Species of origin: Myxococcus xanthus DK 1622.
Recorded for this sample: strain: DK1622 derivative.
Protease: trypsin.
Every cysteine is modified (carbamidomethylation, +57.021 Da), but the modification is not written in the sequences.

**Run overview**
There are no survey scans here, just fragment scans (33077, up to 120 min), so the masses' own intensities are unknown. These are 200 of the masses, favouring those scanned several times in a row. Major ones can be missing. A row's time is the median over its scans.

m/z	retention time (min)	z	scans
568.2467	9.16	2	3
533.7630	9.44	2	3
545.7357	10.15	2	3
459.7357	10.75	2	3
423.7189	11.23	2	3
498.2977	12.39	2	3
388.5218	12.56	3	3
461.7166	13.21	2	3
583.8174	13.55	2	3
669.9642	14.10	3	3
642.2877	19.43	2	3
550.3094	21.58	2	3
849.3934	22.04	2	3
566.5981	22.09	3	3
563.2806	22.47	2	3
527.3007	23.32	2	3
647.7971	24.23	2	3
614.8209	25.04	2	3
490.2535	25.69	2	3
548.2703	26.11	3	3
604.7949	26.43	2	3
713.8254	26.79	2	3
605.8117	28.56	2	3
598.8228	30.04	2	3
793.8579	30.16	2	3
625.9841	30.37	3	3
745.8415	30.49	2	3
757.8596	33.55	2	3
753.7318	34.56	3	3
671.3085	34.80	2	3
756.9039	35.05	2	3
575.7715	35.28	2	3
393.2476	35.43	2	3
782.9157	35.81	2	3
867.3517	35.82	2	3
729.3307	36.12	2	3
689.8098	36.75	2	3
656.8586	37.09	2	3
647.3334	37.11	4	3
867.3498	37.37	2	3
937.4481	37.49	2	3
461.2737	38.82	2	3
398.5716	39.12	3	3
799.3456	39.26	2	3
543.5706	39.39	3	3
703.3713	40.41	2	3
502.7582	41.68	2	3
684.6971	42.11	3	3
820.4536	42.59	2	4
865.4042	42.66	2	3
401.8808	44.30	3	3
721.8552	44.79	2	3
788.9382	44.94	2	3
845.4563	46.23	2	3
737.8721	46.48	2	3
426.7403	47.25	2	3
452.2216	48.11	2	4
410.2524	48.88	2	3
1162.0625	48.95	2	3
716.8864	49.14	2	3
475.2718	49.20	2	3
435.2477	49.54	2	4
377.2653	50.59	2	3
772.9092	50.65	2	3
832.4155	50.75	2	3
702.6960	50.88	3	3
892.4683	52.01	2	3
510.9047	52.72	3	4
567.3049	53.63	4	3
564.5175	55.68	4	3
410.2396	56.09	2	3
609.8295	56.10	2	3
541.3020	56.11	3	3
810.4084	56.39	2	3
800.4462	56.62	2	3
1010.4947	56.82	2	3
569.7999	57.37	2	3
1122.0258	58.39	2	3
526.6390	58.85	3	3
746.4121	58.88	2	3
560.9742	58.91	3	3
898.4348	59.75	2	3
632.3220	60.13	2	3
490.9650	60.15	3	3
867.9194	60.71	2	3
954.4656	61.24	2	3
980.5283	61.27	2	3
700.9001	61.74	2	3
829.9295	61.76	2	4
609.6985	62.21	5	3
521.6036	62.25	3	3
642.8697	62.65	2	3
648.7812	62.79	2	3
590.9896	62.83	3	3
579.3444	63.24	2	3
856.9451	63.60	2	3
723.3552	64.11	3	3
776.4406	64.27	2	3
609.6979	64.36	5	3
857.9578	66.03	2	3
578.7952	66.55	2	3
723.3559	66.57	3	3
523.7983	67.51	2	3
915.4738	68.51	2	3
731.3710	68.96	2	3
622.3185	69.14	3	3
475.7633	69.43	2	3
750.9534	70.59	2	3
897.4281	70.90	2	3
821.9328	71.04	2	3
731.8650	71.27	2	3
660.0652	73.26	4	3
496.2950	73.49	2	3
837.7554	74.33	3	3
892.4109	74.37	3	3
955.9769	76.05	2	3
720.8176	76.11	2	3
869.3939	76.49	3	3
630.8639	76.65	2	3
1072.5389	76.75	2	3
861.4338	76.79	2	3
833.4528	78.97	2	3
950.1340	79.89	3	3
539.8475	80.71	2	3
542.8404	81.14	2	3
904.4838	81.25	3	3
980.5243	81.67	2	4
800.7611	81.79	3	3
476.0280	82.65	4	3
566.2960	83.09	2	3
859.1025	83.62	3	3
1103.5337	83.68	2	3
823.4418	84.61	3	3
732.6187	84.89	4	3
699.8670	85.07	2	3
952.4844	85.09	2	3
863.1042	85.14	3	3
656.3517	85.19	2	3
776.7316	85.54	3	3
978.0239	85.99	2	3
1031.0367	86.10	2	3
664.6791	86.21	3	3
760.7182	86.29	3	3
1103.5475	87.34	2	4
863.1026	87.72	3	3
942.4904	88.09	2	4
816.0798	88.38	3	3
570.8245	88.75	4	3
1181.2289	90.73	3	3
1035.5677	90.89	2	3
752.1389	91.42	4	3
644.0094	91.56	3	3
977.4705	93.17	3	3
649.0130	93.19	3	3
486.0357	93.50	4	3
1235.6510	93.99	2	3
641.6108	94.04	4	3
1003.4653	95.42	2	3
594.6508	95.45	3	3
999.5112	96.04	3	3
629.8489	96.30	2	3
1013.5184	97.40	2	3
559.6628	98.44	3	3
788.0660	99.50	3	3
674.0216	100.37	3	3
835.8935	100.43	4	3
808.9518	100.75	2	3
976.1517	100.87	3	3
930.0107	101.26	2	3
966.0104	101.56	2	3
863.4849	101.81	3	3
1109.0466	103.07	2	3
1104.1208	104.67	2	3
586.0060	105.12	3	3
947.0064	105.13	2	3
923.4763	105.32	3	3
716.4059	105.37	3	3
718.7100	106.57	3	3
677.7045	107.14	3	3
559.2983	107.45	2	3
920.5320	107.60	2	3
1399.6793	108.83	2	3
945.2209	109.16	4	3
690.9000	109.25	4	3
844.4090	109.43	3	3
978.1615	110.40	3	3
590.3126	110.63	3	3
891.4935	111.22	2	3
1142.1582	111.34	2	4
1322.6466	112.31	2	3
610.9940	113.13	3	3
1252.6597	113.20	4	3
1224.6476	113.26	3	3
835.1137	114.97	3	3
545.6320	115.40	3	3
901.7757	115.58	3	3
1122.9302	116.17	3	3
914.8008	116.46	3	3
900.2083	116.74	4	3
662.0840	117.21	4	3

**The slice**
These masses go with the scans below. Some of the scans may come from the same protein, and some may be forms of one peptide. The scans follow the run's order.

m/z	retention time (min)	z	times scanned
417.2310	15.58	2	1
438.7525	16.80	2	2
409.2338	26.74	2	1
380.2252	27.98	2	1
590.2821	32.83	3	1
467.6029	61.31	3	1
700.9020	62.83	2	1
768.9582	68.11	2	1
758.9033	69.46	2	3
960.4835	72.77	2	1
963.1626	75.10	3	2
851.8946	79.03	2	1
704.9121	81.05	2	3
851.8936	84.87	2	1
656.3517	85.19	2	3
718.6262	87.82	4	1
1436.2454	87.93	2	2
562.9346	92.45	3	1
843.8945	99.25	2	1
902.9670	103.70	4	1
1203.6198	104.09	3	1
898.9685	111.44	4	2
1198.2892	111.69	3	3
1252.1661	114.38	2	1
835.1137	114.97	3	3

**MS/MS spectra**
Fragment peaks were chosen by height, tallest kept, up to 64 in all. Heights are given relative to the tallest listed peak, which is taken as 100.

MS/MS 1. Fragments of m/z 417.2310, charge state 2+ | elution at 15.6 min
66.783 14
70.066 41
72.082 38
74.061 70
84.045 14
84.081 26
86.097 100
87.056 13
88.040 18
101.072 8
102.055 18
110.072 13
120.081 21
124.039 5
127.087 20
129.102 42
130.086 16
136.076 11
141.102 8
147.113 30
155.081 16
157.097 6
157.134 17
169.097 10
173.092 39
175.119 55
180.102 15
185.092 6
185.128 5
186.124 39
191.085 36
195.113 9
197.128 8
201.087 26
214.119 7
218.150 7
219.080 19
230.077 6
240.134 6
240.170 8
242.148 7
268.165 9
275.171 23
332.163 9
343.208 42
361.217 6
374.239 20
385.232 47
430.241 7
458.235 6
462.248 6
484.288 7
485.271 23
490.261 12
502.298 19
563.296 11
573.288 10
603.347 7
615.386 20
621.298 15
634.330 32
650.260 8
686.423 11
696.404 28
Explained peaks: 72.082 (imm. V), 84.045 (imm. Q-NH3), 84.081 (imm. K-NH3), 86.097 (imm. L/I), 101.072 (imm. Q), 129.102 (y1-H2O), 130.086 (y1-NH3), 147.113 (y1), 155.081 (b2-CH4SO), 191.085 (a2), 218.150 (y2), 219.080 (b2), 268.165 (b3-CH4SO), 275.171 (y3), 332.163 (b3), 374.239 (y4), 385.232 (precursor-CH4SO++), 485.271 (y5-NH3), 502.298 (y5), 615.386 (y6), 686.423 (y7)
Candidate peptides:
1. M(+15.99)AIQVGAK: confident, 99%
Source protein: Alanine dehydrogenase (ald, Q1D4V2)

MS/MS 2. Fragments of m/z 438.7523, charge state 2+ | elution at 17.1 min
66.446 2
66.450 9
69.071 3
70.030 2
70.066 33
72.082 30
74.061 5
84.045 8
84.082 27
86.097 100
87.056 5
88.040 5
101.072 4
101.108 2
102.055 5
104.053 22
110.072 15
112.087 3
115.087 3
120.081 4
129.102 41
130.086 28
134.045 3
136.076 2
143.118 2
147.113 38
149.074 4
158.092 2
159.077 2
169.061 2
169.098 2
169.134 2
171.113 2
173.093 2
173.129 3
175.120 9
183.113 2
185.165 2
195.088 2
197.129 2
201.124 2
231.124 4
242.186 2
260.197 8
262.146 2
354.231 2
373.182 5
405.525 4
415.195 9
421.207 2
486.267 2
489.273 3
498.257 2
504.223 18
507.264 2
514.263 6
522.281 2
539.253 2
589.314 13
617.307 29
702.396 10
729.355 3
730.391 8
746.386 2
Explained peaks: 84.045 (imm. E-H2O), 84.082 (imm. K-NH3), 86.097 (imm. L/I), 101.108 (imm. K), 102.055 (imm. E), 104.053 (imm. M), 112.087 (imm. R-NH3), 129.102 (y1-H2O), 130.086 (y1-NH3), 147.113 (y1), 242.186 (y2-H2O), 260.197 (y2), 373.182 (b3), 504.223 (b4), 589.314 (a5), 617.307 (b5), 702.396 (a6), 730.391 (b6)
Candidate peptides:
1. RSEMIIK: probable, 90%
Source protein: Alanine dehydrogenase (ald, Q1D4V2)

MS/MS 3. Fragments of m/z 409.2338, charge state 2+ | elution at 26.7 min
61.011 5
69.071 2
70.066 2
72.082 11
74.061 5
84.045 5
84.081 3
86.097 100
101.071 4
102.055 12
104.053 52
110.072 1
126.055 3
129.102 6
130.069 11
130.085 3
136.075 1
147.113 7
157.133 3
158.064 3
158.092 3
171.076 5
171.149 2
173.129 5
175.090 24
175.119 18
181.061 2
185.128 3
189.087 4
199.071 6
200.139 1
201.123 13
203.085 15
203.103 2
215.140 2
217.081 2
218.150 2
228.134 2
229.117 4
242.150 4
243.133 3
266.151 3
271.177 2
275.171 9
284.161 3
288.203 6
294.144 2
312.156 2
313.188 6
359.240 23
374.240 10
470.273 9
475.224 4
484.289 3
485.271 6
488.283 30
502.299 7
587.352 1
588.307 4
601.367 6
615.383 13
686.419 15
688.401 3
Relative to scan 1, the neutral mass is about 15.99 Da lighter. Recurring here: that scan's y1, y2, y3, y4, y5, y6 and y7. Moved by the same mass: scan 1's b2 to 203.085.
Explained peaks: 72.082 (imm. V), 84.045 (imm. Q-NH3), 84.081 (imm. K-NH3), 86.097 (imm. L/I), 101.071 (imm. Q), 104.053 (imm. M), 129.102 (y1-H2O), 130.085 (y1-NH3), 147.113 (y1), 157.133 (int(AI-CO)), 175.090 (a2), 185.128 (int(AI)), 200.139 (y2-H2O), 201.123 (y2-NH3), 203.085 (b2), 218.150 (y2), 228.134 (int(QV)), 242.150 (int(IQ)), 275.171 (y3), 313.188 (int(AIQ)), 374.240 (y4), 485.271 (y5-NH3), 502.299 (y5), 615.383 (y6), 686.419 (y7)
Candidate peptides:
1. MAIQVGAK: confident, 99%
Source protein: Alanine dehydrogenase (ald, Q1D4V2)
Another precursor seems to contribute: ESIEALR (2+, m/z 409.22): 175.119 (y1), 217.081 (b2), 288.203 (y2), 359.240 (y3), 488.283 (y4), 601.367 (y5), 688.401 (y6)

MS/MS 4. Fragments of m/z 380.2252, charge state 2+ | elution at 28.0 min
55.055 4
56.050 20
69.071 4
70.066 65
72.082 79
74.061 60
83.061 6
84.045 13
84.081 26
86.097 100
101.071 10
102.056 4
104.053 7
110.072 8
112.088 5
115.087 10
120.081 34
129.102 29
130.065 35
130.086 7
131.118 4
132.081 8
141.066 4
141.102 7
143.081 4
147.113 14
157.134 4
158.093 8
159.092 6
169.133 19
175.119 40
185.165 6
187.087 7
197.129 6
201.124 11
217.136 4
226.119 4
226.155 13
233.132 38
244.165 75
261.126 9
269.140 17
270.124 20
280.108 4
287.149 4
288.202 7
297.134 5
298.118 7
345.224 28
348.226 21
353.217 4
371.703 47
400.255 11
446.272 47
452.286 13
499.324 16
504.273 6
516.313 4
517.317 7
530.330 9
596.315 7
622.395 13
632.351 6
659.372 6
Explained peaks: 70.066 (imm. P), 72.082 (imm. V), 84.081 (imm. K-NH3), 86.097 (imm. L/I), 104.053 (imm. M), 129.102 (y1-H2O), 130.086 (y1-NH3), 147.113 (y1), 197.129 (b2-CH4SO), 226.155 (y2-H2O), 233.132 (a2), 244.165 (y2), 261.126 (b2), 348.226 (precursor-CH4SO++), 353.217 (b4-CH4SO), 400.255 (y4), 452.286 (b5-CH4SO), 499.324 (y5)
Candidate peptides:
1. M(+15.99)IVGVPK: confident, 99%
Source protein: Alanine dehydrogenase (ald, Q1D4V2)

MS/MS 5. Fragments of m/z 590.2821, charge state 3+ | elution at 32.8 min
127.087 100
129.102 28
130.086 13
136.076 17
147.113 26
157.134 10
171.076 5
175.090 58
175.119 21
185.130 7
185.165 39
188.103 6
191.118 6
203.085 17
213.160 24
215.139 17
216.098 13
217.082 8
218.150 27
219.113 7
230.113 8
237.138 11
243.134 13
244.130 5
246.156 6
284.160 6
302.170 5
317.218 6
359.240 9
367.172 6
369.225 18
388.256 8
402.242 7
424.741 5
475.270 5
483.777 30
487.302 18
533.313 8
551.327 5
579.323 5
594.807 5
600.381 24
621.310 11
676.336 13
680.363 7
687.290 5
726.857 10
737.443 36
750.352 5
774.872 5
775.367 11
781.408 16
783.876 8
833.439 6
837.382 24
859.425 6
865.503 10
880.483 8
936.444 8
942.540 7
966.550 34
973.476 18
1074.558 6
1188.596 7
Explained peaks: 129.102 (y1-H2O), 130.086 (y1-NH3), 136.076 (imm. Y), 147.113 (y1), 175.090 (a2), 203.085 (b2), 218.150 (y2), 317.218 (y3), 388.256 (y4), 594.807 (y11++), 676.336 (y12++), 680.363 (y6), 726.857 (y13++), 774.872 (y14-H2O++), 775.367 (y14-NH3++), 781.408 (y7), 783.876 (y14++), 880.483 (y8), 1074.558 (y10), 1188.596 (y11)
Candidate peptides:
1. AMNTYNGHVTYEAVAK: confident, 99%
Source protein: Alanine dehydrogenase (ald, Q1D4V2)

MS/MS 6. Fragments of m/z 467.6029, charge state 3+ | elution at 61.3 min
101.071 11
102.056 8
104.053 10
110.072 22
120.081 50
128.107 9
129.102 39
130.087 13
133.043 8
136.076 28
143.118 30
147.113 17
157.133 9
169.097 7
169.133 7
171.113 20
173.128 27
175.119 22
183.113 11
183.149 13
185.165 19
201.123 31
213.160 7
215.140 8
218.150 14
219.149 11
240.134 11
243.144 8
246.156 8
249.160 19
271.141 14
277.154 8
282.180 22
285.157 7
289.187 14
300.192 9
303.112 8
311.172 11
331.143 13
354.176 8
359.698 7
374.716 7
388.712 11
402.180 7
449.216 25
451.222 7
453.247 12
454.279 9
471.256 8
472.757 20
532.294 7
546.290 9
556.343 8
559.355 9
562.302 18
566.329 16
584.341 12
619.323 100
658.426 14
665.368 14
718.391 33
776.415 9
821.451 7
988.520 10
Explained peaks: 129.102 (y1-H2O), 130.087 (y1-NH3), 133.043 (imm. C(cam)), 147.113 (y1), 173.128 (a2), 183.113 (b2-H2O), 201.123 (b2), 218.150 (y2), 271.141 (int(GGGV)), 282.180 (b3-H2O), 285.157 (int(IGGG)), 289.187 (y3), 300.192 (b3), 303.112 (int(CAA)), 331.143 (int(GLC)), 359.698 (y7++), 402.180 (int(GLCA)), 449.216 (y4), 556.343 (a7), 562.302 (y5), 566.329 (b7-H2O), 584.341 (b7), 619.323 (y6), 718.391 (y7), 988.520 (y11)
Candidate peptides:
1. VTVIGGGVVGLCAAK: confident, 99%
Source protein: Alanine dehydrogenase (ald, Q1D4V2)

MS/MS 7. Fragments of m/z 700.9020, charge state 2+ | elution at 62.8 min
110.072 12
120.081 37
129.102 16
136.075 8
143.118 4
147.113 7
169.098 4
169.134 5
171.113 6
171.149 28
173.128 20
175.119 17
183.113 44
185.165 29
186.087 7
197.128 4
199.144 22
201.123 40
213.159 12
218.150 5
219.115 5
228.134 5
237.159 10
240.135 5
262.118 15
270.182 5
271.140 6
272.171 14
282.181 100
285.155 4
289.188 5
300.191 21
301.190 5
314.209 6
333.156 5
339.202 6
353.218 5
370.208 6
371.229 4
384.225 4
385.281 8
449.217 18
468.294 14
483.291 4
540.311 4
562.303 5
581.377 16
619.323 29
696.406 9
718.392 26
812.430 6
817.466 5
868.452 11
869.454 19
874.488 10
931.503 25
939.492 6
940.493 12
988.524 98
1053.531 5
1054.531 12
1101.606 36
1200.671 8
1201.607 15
Same neutral mass as scan 6, in a different charge state, but 2 min later. Recurring here: scan 6's y1, y2, y3, y4, y5, y6, y7 and y11.
Explained peaks: 129.102 (y1-H2O), 143.118 (int(IG-CO)), 147.113 (y1), 171.113 (int(IG)), 171.149 (int(VV-CO)), 173.128 (a2), 183.113 (b2-H2O), 185.165 (int(VI-CO)), 199.144 (int(VV)), 201.123 (b2), 213.159 (int(VI)), 218.150 (y2), 228.134 (int(IGG)), 270.182 (int(VIG)), 271.140 (int(GGGV)), 282.181 (b3-H2O), 285.155 (int(IGGG)), 289.188 (y3), 300.191 (b3), 314.209 (int(TVI)), 371.229 (int(TVIG)), 449.217 (y4), 562.303 (y5), 619.323 (y6), 718.392 (y7), 817.466 (y8), 874.488 (y9), 931.503 (y10), 988.524 (y11), 1101.606 (y12), 1200.671 (y13)
Candidate peptides:
1. VTVIGGGVVGLCAAK: confident, 99%
Source protein: Alanine dehydrogenase (ald, Q1D4V2)

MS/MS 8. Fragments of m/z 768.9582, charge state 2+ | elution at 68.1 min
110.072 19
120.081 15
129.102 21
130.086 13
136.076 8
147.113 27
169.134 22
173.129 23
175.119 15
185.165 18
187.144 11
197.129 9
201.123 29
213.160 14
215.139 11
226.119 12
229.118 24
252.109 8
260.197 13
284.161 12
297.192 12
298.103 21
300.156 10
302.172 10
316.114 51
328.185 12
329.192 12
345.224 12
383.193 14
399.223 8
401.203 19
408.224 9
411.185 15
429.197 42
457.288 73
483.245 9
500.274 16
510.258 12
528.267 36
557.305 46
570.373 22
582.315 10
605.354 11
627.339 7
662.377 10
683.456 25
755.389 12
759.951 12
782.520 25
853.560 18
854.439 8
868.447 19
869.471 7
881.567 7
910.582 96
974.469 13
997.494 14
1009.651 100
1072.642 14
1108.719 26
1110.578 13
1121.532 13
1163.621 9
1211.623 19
Explained peaks: 129.102 (y1-H2O), 130.086 (y1-NH3), 147.113 (y1), 185.165 (int(LV-CO)), 201.123 (int(DL-CO)), 213.160 (int(LV)), 229.118 (int(DL)), 298.103 (b3-H2O), 300.156 (int(ADL)), 316.114 (b3), 328.185 (int(DLV)), 399.223 (int(ADLV)), 401.203 (a4), 411.185 (b4-H2O), 429.197 (b4), 457.288 (y4), 500.274 (a5), 510.258 (b5-H2O), 528.267 (b5), 570.373 (y5), 627.339 (b6), 683.456 (y6), 755.389 (b8), 759.951 (precursor-H2O++), 782.520 (y7), 853.560 (y8), 910.582 (y9), 1009.651 (y10), 1108.719 (y11)
Candidate peptides:
1. EADLVVGAVLIPGRK: confident, 99%
Source protein: Alanine dehydrogenase (ald, Q1D4V2)

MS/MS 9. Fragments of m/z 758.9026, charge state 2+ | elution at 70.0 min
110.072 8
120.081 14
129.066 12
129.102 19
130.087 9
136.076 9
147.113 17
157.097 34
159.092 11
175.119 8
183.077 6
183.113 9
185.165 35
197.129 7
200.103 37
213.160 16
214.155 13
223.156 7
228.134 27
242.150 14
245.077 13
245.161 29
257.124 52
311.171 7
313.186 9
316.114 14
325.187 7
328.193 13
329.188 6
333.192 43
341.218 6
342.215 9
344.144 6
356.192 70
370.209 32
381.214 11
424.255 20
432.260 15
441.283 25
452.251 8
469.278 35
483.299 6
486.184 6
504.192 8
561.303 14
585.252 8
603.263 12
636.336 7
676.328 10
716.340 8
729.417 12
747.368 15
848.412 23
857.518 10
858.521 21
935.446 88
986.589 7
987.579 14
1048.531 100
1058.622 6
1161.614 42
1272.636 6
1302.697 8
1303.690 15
Explained peaks: 129.066 (int(GA)), 129.102 (a2), 130.087 (y1-NH3), 147.113 (y1), 157.097 (b2), 159.092 (imm. W), 200.103 (int(AQ)), 214.155 (int(QI-CO)), 228.134 (b3), 242.150 (int(QI)), 245.077 (int(DE)), 257.124 (int(GAQ)), 313.186 (int(AQI)), 316.114 (int(ADE)), 333.192 (y2), 344.144 (int(DEV)), 356.192 (b4), 370.209 (int(GAQI)), 432.260 (y3), 441.283 (a5), 452.251 (b5-NH3), 469.278 (b5), 561.303 (y4), 636.336 (y11-H2O++), 676.328 (y5), 747.368 (y6), 848.412 (y7), 935.446 (y8), 1048.531 (y9), 1161.614 (y10), 1272.636 (y11-NH3)
Candidate peptides:
1. VGAQIISTADEVWK: confident, 99%
Source protein: Alanine dehydrogenase (ald, Q1D4V2)

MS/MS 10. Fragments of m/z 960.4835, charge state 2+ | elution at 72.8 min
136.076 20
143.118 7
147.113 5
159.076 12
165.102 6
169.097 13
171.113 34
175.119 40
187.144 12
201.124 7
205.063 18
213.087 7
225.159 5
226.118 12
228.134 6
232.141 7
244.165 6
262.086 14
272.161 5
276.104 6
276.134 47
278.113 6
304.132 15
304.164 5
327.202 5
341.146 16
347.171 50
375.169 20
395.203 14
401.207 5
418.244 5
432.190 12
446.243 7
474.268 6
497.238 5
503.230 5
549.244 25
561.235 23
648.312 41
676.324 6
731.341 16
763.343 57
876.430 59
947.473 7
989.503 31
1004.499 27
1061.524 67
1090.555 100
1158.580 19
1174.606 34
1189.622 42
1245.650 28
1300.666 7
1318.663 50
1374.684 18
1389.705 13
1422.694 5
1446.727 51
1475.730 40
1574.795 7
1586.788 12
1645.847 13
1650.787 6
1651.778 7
Explained peaks: 143.118 (a2), 171.113 (b2), 175.119 (y1), 201.124 (int(VT)), 205.063 (int(GM(+15.99))), 228.134 (int(AVG)), 262.086 (int(GM(+15.99)G)), 276.104 (int(M(+15.99)GA)), 304.132 (int(VGM(+15.99))), 304.164 (y2), 327.202 (b4), 375.169 (int(AVGM(+15.99))), 401.207 (int(AEVT)), 549.244 (y4), 648.312 (y5), 731.341 (b8), 763.343 (y6), 876.430 (y7), 989.503 (y8), 1090.555 (y9), 1189.622 (y10), 1300.666 (y11-H2O), 1318.663 (y11), 1389.705 (y12), 1446.727 (y13), 1586.788 (y15-CH4SO), 1650.787 (y15), 1651.778 (y15 iso1)
Candidate peptides:
1. VAVGM(+15.99)GAEVTIIDVNMER: confident, 99%
Source protein: Alanine dehydrogenase (ald, Q1D4V2)

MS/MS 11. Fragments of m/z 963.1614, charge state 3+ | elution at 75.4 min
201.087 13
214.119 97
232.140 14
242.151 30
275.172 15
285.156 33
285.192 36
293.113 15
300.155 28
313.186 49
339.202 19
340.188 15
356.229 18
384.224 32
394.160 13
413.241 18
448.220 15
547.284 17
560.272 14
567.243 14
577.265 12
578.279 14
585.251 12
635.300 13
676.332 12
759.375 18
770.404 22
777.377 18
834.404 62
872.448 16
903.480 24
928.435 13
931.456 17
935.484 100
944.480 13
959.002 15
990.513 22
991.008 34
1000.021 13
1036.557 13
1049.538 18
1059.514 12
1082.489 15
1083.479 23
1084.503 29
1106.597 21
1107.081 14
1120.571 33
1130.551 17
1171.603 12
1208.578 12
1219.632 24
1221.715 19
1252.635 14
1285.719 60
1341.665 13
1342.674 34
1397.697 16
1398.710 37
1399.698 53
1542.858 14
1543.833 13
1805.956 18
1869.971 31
Explained peaks: 214.119 (b3), 242.151 (int(LQ)), 275.172 (y3), 285.192 (a4), 293.113 (int(YE)), 300.155 (int(EVA)), 313.186 (b4), 339.202 (int(LQP)), 356.229 (y4-H2O), 384.224 (b5), 394.160 (int(YET)), 547.284 (b6), 585.251 (int(PDDGSL)), 676.332 (b7), 759.375 (b8-H2O), 770.404 (y8-CH4SO), 777.377 (b8), 834.404 (y8), 872.448 (b9-H2O), 935.484 (y18++), 944.480 (y9-H2O), 990.513 (y19-H2O++), 991.008 (y19-NH3++), 1221.715 (y12-CH4SO), 1252.635 (y23++), 1285.719 (y12), 1342.674 (b26++), 1542.858 (y15), 1805.956 (y18-CH4SO), 1869.971 (y18)
Candidate peptides:
1. AAAVAYETLQPDDGSLPLLKPM(+15.99)SEVAGK: probable, 90%
Source protein: Alanine dehydrogenase (ald, Q1D4V2)

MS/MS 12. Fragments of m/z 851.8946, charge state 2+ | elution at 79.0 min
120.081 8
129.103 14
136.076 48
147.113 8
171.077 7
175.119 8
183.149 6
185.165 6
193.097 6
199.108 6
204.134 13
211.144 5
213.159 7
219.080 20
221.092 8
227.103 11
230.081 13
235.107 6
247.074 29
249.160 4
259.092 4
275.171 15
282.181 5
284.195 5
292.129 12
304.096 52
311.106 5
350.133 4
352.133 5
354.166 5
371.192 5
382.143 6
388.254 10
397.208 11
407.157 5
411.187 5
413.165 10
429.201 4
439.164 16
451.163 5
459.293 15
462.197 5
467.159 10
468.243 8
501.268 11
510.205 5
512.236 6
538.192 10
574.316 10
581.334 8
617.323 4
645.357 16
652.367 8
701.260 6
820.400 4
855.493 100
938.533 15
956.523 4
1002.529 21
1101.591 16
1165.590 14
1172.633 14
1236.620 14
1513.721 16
Explained peaks: 129.103 (y1-H2O), 136.076 (imm. Y), 147.113 (y1), 183.149 (int(PI-CO)), 193.097 (int(GY-CO)), 204.134 (y2), 211.144 (int(PI)), 219.080 (a2), 221.092 (int(GY)), 235.107 (int(YA)), 247.074 (b2), 275.171 (y3), 282.181 (int(PIA)), 292.129 (int(GYA)), 304.096 (b3), 311.106 (int(YM(+15.99))), 352.133 (int(MGY)), 371.192 (int(IADA)), 382.143 (int(AYM(+15.99))), 388.254 (y4), 397.208 (int(PIAD)), 439.164 (a4), 459.293 (y5), 467.159 (b4), 468.243 (int(PIADA)), 510.205 (a5), 538.192 (b5), 574.316 (y6), 645.357 (y7), 701.260 (b6), 855.493 (y9), 938.533 (y10-CH4SO), 1002.529 (y10), 1101.591 (y11-CH4SO), 1165.590 (y11), 1172.633 (y12-CH4SO), 1236.620 (y12)
Candidate peptides:
1. DMGYAYM(+15.99)PIADALAGK: confident, 99%
Source protein: Alanine dehydrogenase (ald, Q1D4V2)

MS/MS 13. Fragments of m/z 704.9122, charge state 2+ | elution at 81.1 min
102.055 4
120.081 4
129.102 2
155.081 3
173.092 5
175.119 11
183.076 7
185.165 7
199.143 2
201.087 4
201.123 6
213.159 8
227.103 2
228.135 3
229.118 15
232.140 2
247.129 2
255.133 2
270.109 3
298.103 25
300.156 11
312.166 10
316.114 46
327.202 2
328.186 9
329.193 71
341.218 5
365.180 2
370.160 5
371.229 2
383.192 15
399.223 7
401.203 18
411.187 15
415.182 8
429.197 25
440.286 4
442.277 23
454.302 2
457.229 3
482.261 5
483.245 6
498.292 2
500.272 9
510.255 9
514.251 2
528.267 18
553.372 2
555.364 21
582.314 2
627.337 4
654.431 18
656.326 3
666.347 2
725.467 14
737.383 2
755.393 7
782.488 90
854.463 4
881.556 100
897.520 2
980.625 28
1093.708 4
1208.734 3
Compared with scan 8, this peptide measures about 128.09 Da lighter. Recurring here: that scan's b3, b4, b5, b6 and b8. Shifted by that mass: scan 8's y4 to 329.193 (y3 here), y5 to 442.277 (y4 here), y6 to 555.364 (y5 here), y7 to 654.431 (y6 here), y8 to 725.467 (y7 here).
Explained peaks: 102.055 (a1), 155.081 (int(PG)), 173.092 (a2), 175.119 (y1), 183.076 (b2-H2O), 185.165 (int(LV-CO)), 199.143 (int(VV)), 201.087 (b2), 201.123 (int(DL-CO)), 213.159 (int(LV)), 228.135 (int(VGA)), 229.118 (int(DL)), 232.140 (y2), 298.103 (b3-H2O), 300.156 (int(ADL)), 312.166 (y3-NH3), 316.114 (b3), 327.202 (int(VVGA)), 328.186 (int(DLV)), 329.193 (y3), 341.218 (int(GAVL)), 399.223 (int(ADLV)), 401.203 (a4), 411.187 (b4-H2O), 429.197 (b4), 442.277 (y4), 500.272 (a5), 510.255 (b5-H2O), 528.267 (b5), 555.364 (y5), 627.337 (b6), 654.431 (y6), 666.347 (b7-H2O), 725.467 (y7), 737.383 (b8-H2O), 755.393 (b8), 782.488 (y8), 854.463 (b9), 881.556 (y9), 980.625 (y10), 1093.708 (y11), 1208.734 (y12)
Candidate peptides:
1. EADLVVGAVLIPGR: confident, 99%
Source protein: Alanine dehydrogenase (ald, Q1D4V2)

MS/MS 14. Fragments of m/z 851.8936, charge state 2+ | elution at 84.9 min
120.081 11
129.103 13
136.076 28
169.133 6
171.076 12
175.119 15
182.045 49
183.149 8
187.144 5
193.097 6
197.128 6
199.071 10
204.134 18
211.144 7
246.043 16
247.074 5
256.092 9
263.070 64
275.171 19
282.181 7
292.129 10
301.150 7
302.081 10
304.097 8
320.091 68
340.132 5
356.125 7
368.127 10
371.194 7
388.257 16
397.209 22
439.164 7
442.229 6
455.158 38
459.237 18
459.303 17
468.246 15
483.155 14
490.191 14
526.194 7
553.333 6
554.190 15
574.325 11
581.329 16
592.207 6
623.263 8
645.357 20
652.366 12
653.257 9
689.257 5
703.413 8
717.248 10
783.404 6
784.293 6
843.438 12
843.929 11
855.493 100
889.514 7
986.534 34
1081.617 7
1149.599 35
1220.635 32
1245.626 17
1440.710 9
Same precursor as scan 12, but 6 min later. A modification may sit on another residue here, which would move the fragments between the two sites. Recurring here: that scan's y2, y3, y4, y6, y7 and y9.
Explained peaks: 129.103 (y1-H2O), 136.076 (imm. Y), 183.149 (int(PI-CO)), 199.071 (b2-CH4SO), 204.134 (y2), 211.144 (int(PI)), 256.092 (b3-CH4SO), 263.070 (b2), 275.171 (y3), 282.181 (int(PIA)), 292.129 (int(GYA)), 302.081 (b3-H2O), 320.091 (b3), 368.127 (int(M(+15.99)GY)), 371.194 (int(IADA)), 388.257 (y4), 397.209 (int(PIAD)), 439.164 (int(M(+15.99)GYA)), 455.158 (a4), 468.246 (int(PIADA)), 483.155 (b4), 490.191 (b5-CH4SO), 526.194 (a5), 554.190 (b5), 574.325 (y6), 581.329 (int(PIADAL)), 645.357 (y7), 653.257 (b6-CH4SO), 689.257 (a6), 717.248 (b6), 784.293 (b7-CH4SO), 855.493 (y9), 986.534 (y10), 1149.599 (y11), 1220.635 (y12), 1440.710 (y14)
Candidate peptides:
1. DM(+15.99)GYAYMPIADALAGK: confident, 99%
Source protein: Alanine dehydrogenase (ald, Q1D4V2)

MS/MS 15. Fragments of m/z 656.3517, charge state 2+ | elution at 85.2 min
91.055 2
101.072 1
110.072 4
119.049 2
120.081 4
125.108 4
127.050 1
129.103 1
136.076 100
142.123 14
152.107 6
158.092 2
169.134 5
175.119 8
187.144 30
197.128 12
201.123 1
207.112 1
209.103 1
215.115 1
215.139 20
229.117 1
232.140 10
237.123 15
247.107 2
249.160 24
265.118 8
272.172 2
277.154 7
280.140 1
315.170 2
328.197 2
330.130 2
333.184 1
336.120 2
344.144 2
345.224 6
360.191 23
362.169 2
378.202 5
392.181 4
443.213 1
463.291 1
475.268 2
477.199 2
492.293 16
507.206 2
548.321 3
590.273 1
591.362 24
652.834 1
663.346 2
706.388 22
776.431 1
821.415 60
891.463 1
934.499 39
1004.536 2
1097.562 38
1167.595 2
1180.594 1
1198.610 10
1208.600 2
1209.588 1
Explained peaks: 120.081 (imm. F), 136.076 (imm. Y), 158.092 (y1-NH3), 175.119 (y1), 187.144 (a2), 197.128 (b2-H2O), 201.123 (int(LD-CO)), 215.115 (y2-NH3), 215.139 (b2), 229.117 (int(LD)), 232.140 (y2), 237.123 (int(TY-CO)), 247.107 (int(TY-H2O)), 249.160 (int(YL-CO)), 265.118 (int(TY)), 277.154 (int(YL)), 328.197 (y3-NH3), 330.130 (int(DDV)), 344.144 (int(LDD)), 345.224 (y3), 360.191 (b3-H2O), 362.169 (int(DVF)), 378.202 (b3), 392.181 (int(YLD)), 443.213 (int(LDDV)), 475.268 (y4-NH3), 477.199 (int(DDVF)), 492.293 (y4), 507.206 (int(YLDD)), 591.362 (y5), 706.388 (y6), 821.415 (y7), 934.499 (y8), 1097.562 (y9), 1180.594 (y10-H2O), 1198.610 (y10)
Candidate peptides:
1. LTYLDDVFLGR: confident, 99%
Source protein: Alanine dehydrogenase (ald, Q1D4V2)

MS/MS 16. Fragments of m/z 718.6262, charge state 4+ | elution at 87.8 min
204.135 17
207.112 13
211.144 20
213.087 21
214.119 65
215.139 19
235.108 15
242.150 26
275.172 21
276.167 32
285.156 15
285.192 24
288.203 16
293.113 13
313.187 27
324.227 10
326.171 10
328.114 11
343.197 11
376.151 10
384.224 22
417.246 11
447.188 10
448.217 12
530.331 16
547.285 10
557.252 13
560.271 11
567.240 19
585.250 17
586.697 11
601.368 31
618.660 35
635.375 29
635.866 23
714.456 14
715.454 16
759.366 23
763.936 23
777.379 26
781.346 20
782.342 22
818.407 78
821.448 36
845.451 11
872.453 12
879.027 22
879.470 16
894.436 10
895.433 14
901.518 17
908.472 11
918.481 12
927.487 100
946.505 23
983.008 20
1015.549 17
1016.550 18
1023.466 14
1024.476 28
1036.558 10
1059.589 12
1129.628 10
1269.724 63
Compared with scan 11, the neutral mass is about 15.99 Da lighter. The peaks in common include that scan's b3, b4, b5, b6, b8 and y3. Shifted by that mass, divided by the ion's charge: that scan's y8 to 818.407, y12 to 1269.724, y18++ to 927.487.
Explained peaks: 204.135 (y2), 207.112 (int(AY-CO)), 211.144 (int(LP)), 213.087 (int(PD)), 214.119 (b3), 215.139 (int(TL)), 235.108 (int(AY)), 242.150 (int(LQ)), 275.172 (y3), 285.192 (a4), 293.113 (int(YE)), 313.187 (b4), 324.227 (int(LPL)), 328.114 (int(PDD)), 343.197 (int(TLQ)), 384.224 (b5), 447.188 (int(MSEV)), 547.285 (b6), 585.250 (int(PDDGSL)), 618.660 (y18+++), 759.366 (b8-H2O), 763.936 (y15++), 777.379 (b8), 818.407 (y8), 821.448 (y16++), 872.453 (b9-H2O), 918.481 (y18-H2O++), 927.487 (y18++), 946.505 (y9), 983.008 (y19-NH3++), 1059.589 (y10), 1269.724 (y12)
Candidate peptides:
1. AAAVAYETLQPDDGSLPLLKPMSEVAGK: confident, 99%
Source protein: Alanine dehydrogenase (ald, Q1D4V2)
Another precursor seems to contribute: HAIDEGTGLELDDALALELR (3+, m/z 717.70): 288.203 (y2), 417.246 (y3), 530.331 (y4), 601.368 (y5), 714.456 (y6), 781.346 (b8), 894.436 (b9), 1015.549 (y9)

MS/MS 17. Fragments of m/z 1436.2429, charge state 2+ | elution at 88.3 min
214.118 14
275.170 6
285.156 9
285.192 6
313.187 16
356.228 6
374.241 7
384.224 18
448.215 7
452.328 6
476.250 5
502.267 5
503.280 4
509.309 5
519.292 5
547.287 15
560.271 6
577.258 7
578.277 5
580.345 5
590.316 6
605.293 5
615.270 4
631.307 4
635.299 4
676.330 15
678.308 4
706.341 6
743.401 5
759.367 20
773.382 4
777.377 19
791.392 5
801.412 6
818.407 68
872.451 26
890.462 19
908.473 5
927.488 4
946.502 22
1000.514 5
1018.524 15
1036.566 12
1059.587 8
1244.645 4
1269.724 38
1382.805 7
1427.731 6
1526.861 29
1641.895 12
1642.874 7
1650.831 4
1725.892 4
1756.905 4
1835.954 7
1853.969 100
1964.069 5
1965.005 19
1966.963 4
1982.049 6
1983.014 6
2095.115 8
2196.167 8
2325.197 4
The same neutral mass as scan 16, at another charge and at about the same time. The peaks in common include that scan's b6, b8, y3, y8, y9, y10, y12 and y18++.
Explained peaks: 214.118 (b3), 275.170 (y3), 285.192 (a4), 313.187 (b4), 356.228 (y4-H2O), 374.241 (y4), 384.224 (b5), 503.280 (y5), 519.292 (a6), 547.287 (b6), 590.316 (y6), 676.330 (b7), 759.367 (b8-H2O), 777.377 (b8), 818.407 (y8), 872.451 (b9-H2O), 890.462 (b9), 927.488 (y18++), 946.502 (y9), 1000.514 (b10-H2O), 1018.524 (b10), 1059.587 (y10), 1244.645 (y23++), 1269.724 (y12), 1382.805 (y13), 1427.731 (precursor-NH3++), 1526.861 (y15), 1641.895 (y16), 1756.905 (y17), 1835.954 (y18-H2O), 1853.969 (y18), 1965.005 (y19-NH3), 2095.115 (y20), 2196.167 (y21), 2325.197 (y22)
Candidate peptides:
1. AAAVAYETLQPDDGSLPLLKPMSEVAGK: confident, 99%
Source protein: Alanine dehydrogenase (ald, Q1D4V2)

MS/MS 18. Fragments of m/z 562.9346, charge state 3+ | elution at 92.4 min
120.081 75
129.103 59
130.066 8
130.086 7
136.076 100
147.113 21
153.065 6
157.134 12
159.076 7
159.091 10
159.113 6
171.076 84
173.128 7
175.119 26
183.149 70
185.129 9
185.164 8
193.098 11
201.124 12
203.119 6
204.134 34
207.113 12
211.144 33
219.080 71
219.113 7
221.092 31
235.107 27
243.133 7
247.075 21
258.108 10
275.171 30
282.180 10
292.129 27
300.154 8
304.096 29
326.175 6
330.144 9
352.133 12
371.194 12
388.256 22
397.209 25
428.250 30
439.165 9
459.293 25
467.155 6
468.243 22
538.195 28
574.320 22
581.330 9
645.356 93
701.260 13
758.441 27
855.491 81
Compared with scan 14, this peptide measures about 15.99 Da lighter. Recurring here: scan 14's y2, y3, y4, y6, y7 and y9. Shifted by that mass: that scan's b2 to 247.075, b3 to 304.096, b4 to 467.155, b5 to 538.195, b6 to 701.260.
Explained peaks: 129.103 (y1-H2O), 130.086 (y1-NH3), 136.076 (imm. Y), 147.113 (y1), 157.134 (int(IA-CO)), 183.149 (int(PI-CO)), 185.129 (int(IA)), 193.098 (int(GY-CO)), 204.134 (y2), 207.113 (int(YA-CO)), 211.144 (int(PI)), 219.080 (a2), 221.092 (int(GY)), 235.107 (int(YA)), 247.075 (b2), 258.108 (int(ADA)), 275.171 (y3), 282.180 (int(PIA)), 292.129 (int(GYA)), 300.154 (int(IAD)), 304.096 (b3), 352.133 (int(MGY)), 371.194 (int(IADA)), 388.256 (y4), 397.209 (int(PIAD)), 428.250 (y9++), 439.165 (a4), 459.293 (y5), 467.155 (b4), 468.243 (int(PIADA)), 538.195 (b5), 574.320 (y6), 581.330 (int(PIADAL)), 645.356 (y7), 701.260 (b6), 758.441 (y8), 855.491 (y9)
Candidate peptides:
1. DMGYAYMPIADALAGK: confident, 99%
Source protein: Alanine dehydrogenase (ald, Q1D4V2)

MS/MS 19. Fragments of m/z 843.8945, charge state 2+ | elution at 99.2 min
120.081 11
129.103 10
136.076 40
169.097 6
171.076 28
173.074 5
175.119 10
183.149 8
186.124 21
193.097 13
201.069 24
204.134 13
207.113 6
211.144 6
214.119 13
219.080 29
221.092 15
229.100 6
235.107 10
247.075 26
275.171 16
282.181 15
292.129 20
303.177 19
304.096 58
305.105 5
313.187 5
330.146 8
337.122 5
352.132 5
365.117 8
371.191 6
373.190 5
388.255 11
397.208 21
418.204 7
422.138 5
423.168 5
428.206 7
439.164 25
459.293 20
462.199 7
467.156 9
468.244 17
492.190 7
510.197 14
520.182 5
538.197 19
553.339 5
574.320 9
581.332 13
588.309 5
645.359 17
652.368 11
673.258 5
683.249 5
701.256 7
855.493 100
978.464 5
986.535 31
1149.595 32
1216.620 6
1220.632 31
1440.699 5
Same neutral mass as scan 18, at another charge, but 7 min later. The peaks in common include scan 18's b6, y2, y3, y4, y5, y6, y7 and y9.
Explained peaks: 129.103 (y1-H2O), 136.076 (imm. Y), 183.149 (int(PI-CO)), 186.124 (y2-H2O), 193.097 (int(GY-CO)), 204.134 (y2), 207.113 (int(YA-CO)), 211.144 (int(PI)), 219.080 (a2), 221.092 (int(GY)), 229.100 (int(MP)), 235.107 (int(YA)), 247.075 (b2), 275.171 (y3), 282.181 (int(PIA)), 292.129 (int(GYA)), 304.096 (b3), 352.132 (int(MGY)), 371.191 (int(IADA)), 388.255 (y4), 397.208 (int(PIAD)), 423.168 (int(MGYA)), 439.164 (a4), 459.293 (y5), 467.156 (b4), 468.244 (int(PIADA)), 520.182 (b5-H2O), 538.197 (b5), 574.320 (y6), 581.332 (int(PIADAL)), 645.359 (y7), 683.249 (b6-H2O), 701.256 (b6), 855.493 (y9), 986.535 (y10), 1149.595 (y11), 1220.632 (y12)
Candidate peptides:
1. DMGYAYMPIADALAGK: confident, 99%
Source protein: Alanine dehydrogenase (ald, Q1D4V2)
Another precursor seems to contribute: NVVDVLAPALVGM(+15.99)DAADQFAVDQR (3+, m/z 844.09): 175.119 (y1), 214.119 (b2), 303.177 (y2), 313.187 (b3), 418.204 (y3), 588.309 (y5), 978.464 (y8)

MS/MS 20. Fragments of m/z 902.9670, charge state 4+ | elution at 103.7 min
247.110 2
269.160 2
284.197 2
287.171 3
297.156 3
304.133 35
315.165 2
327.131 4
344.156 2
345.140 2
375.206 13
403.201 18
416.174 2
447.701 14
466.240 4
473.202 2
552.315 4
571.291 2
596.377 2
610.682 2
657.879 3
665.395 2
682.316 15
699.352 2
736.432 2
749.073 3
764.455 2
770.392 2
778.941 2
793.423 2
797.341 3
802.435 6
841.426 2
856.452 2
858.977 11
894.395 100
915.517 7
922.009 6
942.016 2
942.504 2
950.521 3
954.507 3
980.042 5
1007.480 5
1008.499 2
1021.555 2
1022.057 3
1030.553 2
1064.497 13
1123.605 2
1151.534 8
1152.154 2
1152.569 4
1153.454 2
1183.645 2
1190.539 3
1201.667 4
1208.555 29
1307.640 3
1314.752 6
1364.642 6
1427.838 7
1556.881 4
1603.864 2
Explained peaks: 247.110 (int(M(+15.99)V)), 297.156 (int(PAGA)), 304.133 (b3), 315.165 (int(GSGI)), 327.131 (int(ETN-H2O)), 344.156 (int(TNAG)), 345.140 (int(ETN)), 375.206 (a4), 403.201 (b4), 447.701 (y7++), 466.240 (y3), 571.291 (b6), 682.316 (y5), 699.352 (b8), 770.392 (b9), 793.423 (b18-H2O++), 797.341 (y6), 802.435 (b18++), 841.426 (b10), 858.977 (b19++), 894.395 (y7), 915.517 (b20++), 954.507 (b11), 980.042 (b21++), 1007.480 (y8), 1021.555 (b22-H2O++), 1022.057 (b22-H2O++ iso1), 1064.497 (y9), 1151.534 (y10), 1190.539 (y11-H2O), 1208.555 (y11), 1364.642 (y13), 1603.864 (b18)
Candidate peptides:
1. VGM(+15.99)VPAGAAALIAAGHTVLIETNAGVGSGIPDSEYQR: confident, 99%
Source protein: Alanine dehydrogenase (ald, Q1D4V2)

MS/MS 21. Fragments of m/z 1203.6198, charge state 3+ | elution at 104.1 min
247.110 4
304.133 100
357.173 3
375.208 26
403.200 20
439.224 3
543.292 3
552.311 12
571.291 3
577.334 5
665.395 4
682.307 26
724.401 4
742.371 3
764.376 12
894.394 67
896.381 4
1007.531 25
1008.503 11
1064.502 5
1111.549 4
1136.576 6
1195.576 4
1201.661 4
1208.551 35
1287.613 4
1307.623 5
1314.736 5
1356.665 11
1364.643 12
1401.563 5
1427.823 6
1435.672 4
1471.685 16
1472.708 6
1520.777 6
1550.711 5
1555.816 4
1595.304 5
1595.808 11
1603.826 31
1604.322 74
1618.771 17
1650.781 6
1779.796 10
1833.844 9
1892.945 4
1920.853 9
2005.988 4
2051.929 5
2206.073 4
The same neutral mass as scan 20, at another charge and at about the same time. The peaks in common include scan 20's b3, b4, b6, y7, y9, y11 and y13.
Explained peaks: 247.110 (int(M(+15.99)V)), 304.133 (b3), 375.208 (a4), 403.200 (b4), 543.292 (a6), 571.291 (b6), 894.394 (y7), 1064.502 (y9), 1208.551 (y11), 1307.623 (y12), 1364.643 (y13), 1435.672 (y14), 1595.304 (y33-NH3++), 1595.808 (y33-NH3++ iso1), 1603.826 (y33++), 1604.322 (y33++ iso1), 1650.781 (y16), 1779.796 (y17), 2005.988 (y19)
Candidate peptides:
1. VGM(+15.99)VPAGAAALIAAGHTVLIETNAGVGSGIPDSEYQR: probable, 90%
Source protein: Alanine dehydrogenase (ald, Q1D4V2)
Another precursor seems to contribute: GEGIMSSQFDGYEPWFGYIPK (2+, m/z 1204.55): 577.334 (y5), 724.401 (y6), 1007.531 (y8), 1136.576 (y9), 1356.665 (y11), 1401.563 (b13), 1471.685 (y12), 1833.844 (y15), 2051.929 (y17)

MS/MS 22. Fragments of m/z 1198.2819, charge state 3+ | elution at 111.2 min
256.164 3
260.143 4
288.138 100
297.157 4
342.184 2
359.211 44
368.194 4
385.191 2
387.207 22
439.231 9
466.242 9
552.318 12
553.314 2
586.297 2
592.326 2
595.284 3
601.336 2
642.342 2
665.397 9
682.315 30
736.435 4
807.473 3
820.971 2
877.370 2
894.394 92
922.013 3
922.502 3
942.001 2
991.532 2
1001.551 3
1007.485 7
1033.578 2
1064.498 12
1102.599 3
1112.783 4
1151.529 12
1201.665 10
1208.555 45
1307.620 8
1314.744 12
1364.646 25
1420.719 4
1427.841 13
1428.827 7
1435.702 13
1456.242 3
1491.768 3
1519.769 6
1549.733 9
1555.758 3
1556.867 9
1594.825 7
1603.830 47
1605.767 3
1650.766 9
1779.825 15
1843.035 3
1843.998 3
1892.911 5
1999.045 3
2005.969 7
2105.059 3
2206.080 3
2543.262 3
Against scan 21, this peptide measures about 16.01 Da lighter. Shared peaks include that scan's y11, y12, y13, y14, y16, y17, y19 and y33++.
Explained peaks: 256.164 (int(AAL)), 260.143 (a3), 288.138 (b3), 297.157 (int(PAGA)), 359.211 (a4), 368.194 (int(PAGAA)), 385.191 (int(GMVP)), 387.207 (b4), 439.231 (int(PAGAAA)), 466.242 (y3), 595.284 (y4), 682.315 (y5), 877.370 (y7-NH3), 894.394 (y7), 1007.485 (y8), 1033.578 (b12-H2O), 1064.498 (y9), 1151.529 (y10), 1208.555 (y11), 1307.620 (y12), 1364.646 (y13), 1435.702 (y14), 1456.242 (b32++), 1519.769 (y31++), 1549.733 (y15), 1594.825 (y33-H2O++), 1603.830 (y33++), 1650.766 (y16), 1779.825 (y17), 1892.911 (y18), 2005.969 (y19), 2105.059 (y20), 2206.080 (y21)
Candidate peptides:
1. VGMVPAGAAALIAAGHTVLIETNAGVGSGIPDSEYQR: confident, 99%
Source protein: Alanine dehydrogenase (ald, Q1D4V2)

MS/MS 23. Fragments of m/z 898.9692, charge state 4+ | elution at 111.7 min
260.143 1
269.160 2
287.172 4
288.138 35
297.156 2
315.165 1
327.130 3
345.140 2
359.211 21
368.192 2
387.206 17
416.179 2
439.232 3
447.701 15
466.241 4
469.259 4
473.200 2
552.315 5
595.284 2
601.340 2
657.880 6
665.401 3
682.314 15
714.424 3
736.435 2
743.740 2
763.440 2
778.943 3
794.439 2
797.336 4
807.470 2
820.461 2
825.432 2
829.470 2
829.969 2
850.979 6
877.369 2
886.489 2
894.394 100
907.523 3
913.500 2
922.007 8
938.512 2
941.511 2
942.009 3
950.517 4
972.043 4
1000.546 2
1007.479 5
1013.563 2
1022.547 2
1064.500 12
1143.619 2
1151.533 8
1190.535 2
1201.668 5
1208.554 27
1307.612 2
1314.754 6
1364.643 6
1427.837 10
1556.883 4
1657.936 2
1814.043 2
The same neutral mass as scan 22, in a different charge state. Shared peaks include that scan's y5, y7, y8, y9, y10, y11, y12 and y13.
Explained peaks: 260.143 (a3), 288.138 (b3), 297.156 (int(PAGA)), 315.165 (int(GSGI)), 327.130 (int(ETN-H2O)), 345.140 (int(ETN)), 359.211 (a4), 368.192 (int(PAGAA)), 387.206 (b4), 416.179 (int(ETNA)), 439.232 (int(PAGAAA)), 447.701 (y7++), 466.241 (y3), 595.284 (y4), 682.314 (y5), 794.439 (b18++), 797.336 (y6), 825.432 (b10), 850.979 (b19++), 877.369 (y7-NH3), 894.394 (y7), 907.523 (b20++), 938.512 (b11), 972.043 (b21++), 1007.479 (y8), 1013.563 (b22-H2O++), 1064.500 (y9), 1143.619 (b25++), 1151.533 (y10), 1190.535 (y11-H2O), 1208.554 (y11), 1307.612 (y12), 1364.643 (y13), 1814.043 (b20)
Candidate peptides:
1. VGMVPAGAAALIAAGHTVLIETNAGVGSGIPDSEYQR: confident, 99%
Source protein: Alanine dehydrogenase (ald, Q1D4V2)

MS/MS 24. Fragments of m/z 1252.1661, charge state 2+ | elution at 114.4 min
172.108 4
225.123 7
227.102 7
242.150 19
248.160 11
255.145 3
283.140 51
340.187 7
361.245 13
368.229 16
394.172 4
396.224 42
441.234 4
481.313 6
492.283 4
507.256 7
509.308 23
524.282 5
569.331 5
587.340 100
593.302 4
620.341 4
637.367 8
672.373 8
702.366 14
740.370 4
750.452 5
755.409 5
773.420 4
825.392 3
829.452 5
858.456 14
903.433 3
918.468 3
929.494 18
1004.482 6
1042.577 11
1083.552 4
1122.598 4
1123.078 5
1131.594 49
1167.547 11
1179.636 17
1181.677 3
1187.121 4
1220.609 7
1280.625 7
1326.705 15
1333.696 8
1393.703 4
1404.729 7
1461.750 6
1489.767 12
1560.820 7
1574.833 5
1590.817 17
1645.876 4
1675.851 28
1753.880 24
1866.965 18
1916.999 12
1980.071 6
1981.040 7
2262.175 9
Explained peaks: 225.123 (b2-NH3), 227.102 (int(PE)), 242.150 (b2), 248.160 (y2), 283.140 (int(QPG)), 340.187 (int(PEL)), 361.245 (y3), 368.229 (a4), 396.224 (b4), 441.234 (int(PELT)), 507.256 (b5-NH3), 509.308 (int(PGQII)), 524.282 (b5), 569.331 (y5-H2O), 587.340 (y5), 620.341 (b6-NH3), 637.367 (b6), 672.373 (int(PGQIIY)), 702.366 (y6), 750.452 (b7), 858.456 (y8), 929.494 (y9), 1042.577 (y10), 1122.598 (y20-H2O++), 1123.078 (y20-NH3++), 1131.594 (y20++), 1179.636 (y11), 1326.705 (y12), 1461.750 (b12), 1489.767 (y13), 1574.833 (b13), 1590.817 (y14), 1645.876 (b14), 1753.880 (y15), 1866.965 (y16), 1916.999 (b17), 2262.175 (y20)
Candidate peptides:
1. IQPGQIIYTYFHLAGVDPELTK: confident, 99%
Source protein: Alanine dehydrogenase (ald, Q1D4V2)

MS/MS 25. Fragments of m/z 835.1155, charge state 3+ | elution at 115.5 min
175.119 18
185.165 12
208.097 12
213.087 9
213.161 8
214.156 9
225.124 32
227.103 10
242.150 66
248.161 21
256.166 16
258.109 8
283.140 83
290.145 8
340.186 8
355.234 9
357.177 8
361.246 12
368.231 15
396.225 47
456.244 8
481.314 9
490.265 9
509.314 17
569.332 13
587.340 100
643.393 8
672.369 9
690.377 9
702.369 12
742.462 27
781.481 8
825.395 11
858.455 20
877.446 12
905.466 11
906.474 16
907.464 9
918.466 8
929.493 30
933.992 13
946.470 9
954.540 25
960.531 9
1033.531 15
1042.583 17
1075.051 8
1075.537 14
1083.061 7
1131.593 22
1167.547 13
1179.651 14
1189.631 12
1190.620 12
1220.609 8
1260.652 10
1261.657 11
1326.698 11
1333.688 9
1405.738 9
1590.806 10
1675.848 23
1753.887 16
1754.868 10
Same neutral mass as scan 24, in a different charge state. Shared peaks include that scan's y8, y9, y10, y11, y12, y14, y15 and y20++.
Explained peaks: 213.087 (int(DP)), 214.156 (a2), 225.124 (b2-NH3), 227.103 (int(PE)), 242.150 (b2), 248.161 (y2), 283.140 (int(QPG)), 340.186 (int(PEL)), 355.234 (int(QII)), 361.246 (y3), 368.231 (a4), 396.225 (b4), 456.244 (y9-H2O++), 569.332 (y5-H2O), 587.340 (y5), 672.369 (int(PGQIIY)), 702.369 (y6), 858.455 (y8), 877.446 (y15++), 929.493 (y9), 933.992 (y16++), 1042.583 (y10), 1083.061 (y19++), 1131.593 (y20++), 1179.651 (y11), 1326.698 (y12), 1590.806 (y14), 1753.887 (y15)
Candidate peptides:
1. IQPGQIIYTYFHLAGVDPELTK: confident, 99%
Source protein: Alanine dehydrogenase (ald, Q1D4V2)

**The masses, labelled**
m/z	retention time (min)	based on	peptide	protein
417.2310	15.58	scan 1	M(+15.99)AIQVGAK	ald
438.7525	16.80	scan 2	RSEMIIK	ald
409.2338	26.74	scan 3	MAIQVGAK	ald
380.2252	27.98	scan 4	M(+15.99)IVGVPK	ald
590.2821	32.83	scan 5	AMNTYNGHVTYEAVAK	ald
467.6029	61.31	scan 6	VTVIGGGVVGLCAAK	ald
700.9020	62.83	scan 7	VTVIGGGVVGLCAAK	ald
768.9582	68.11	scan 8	EADLVVGAVLIPGRK	ald
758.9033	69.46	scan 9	VGAQIISTADEVWK	ald
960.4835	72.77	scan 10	VAVGM(+15.99)GAEVTIIDVNMER	ald
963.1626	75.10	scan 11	AAAVAYETLQPDDGSLPLLKPM(+15.99)SEVAGK	ald
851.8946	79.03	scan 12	DMGYAYM(+15.99)PIADALAGK	ald
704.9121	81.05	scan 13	EADLVVGAVLIPGR	ald
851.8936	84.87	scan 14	DM(+15.99)GYAYMPIADALAGK	ald
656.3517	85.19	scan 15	LTYLDDVFLGR	ald
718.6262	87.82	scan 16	AAAVAYETLQPDDGSLPLLKPMSEVAGK	ald
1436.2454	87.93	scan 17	AAAVAYETLQPDDGSLPLLKPMSEVAGK	ald
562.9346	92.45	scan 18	DMGYAYMPIADALAGK	ald
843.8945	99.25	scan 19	DMGYAYMPIADALAGK	ald
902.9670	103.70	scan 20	VGM(+15.99)VPAGAAALIAAGHTVLIETNAGVGSGIPDSEYQR	ald
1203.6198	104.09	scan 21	VGM(+15.99)VPAGAAALIAAGHTVLIETNAGVGSGIPDSEYQR	ald
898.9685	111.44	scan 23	VGMVPAGAAALIAAGHTVLIETNAGVGSGIPDSEYQR	ald
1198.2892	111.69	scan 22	VGMVPAGAAALIAAGHTVLIETNAGVGSGIPDSEYQR	ald
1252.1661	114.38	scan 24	IQPGQIIYTYFHLAGVDPELTK	ald
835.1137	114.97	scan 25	IQPGQIIYTYFHLAGVDPELTK	ald

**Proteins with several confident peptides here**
- Scans 1, 2, 3, 4, 5, 6, 7, 8, 9, 10, 11, 12, 13, 14, 15, 16, 17, 18, 19, 20, 21, 22, 23, 24 and 25: 14 peptides of Alanine dehydrogenase (ald, Q1D4V2). These scans cover residues 1-7, 16-73, 85-106, 113-148, 172-215, 232-246 and 343-374 of its 374 residues.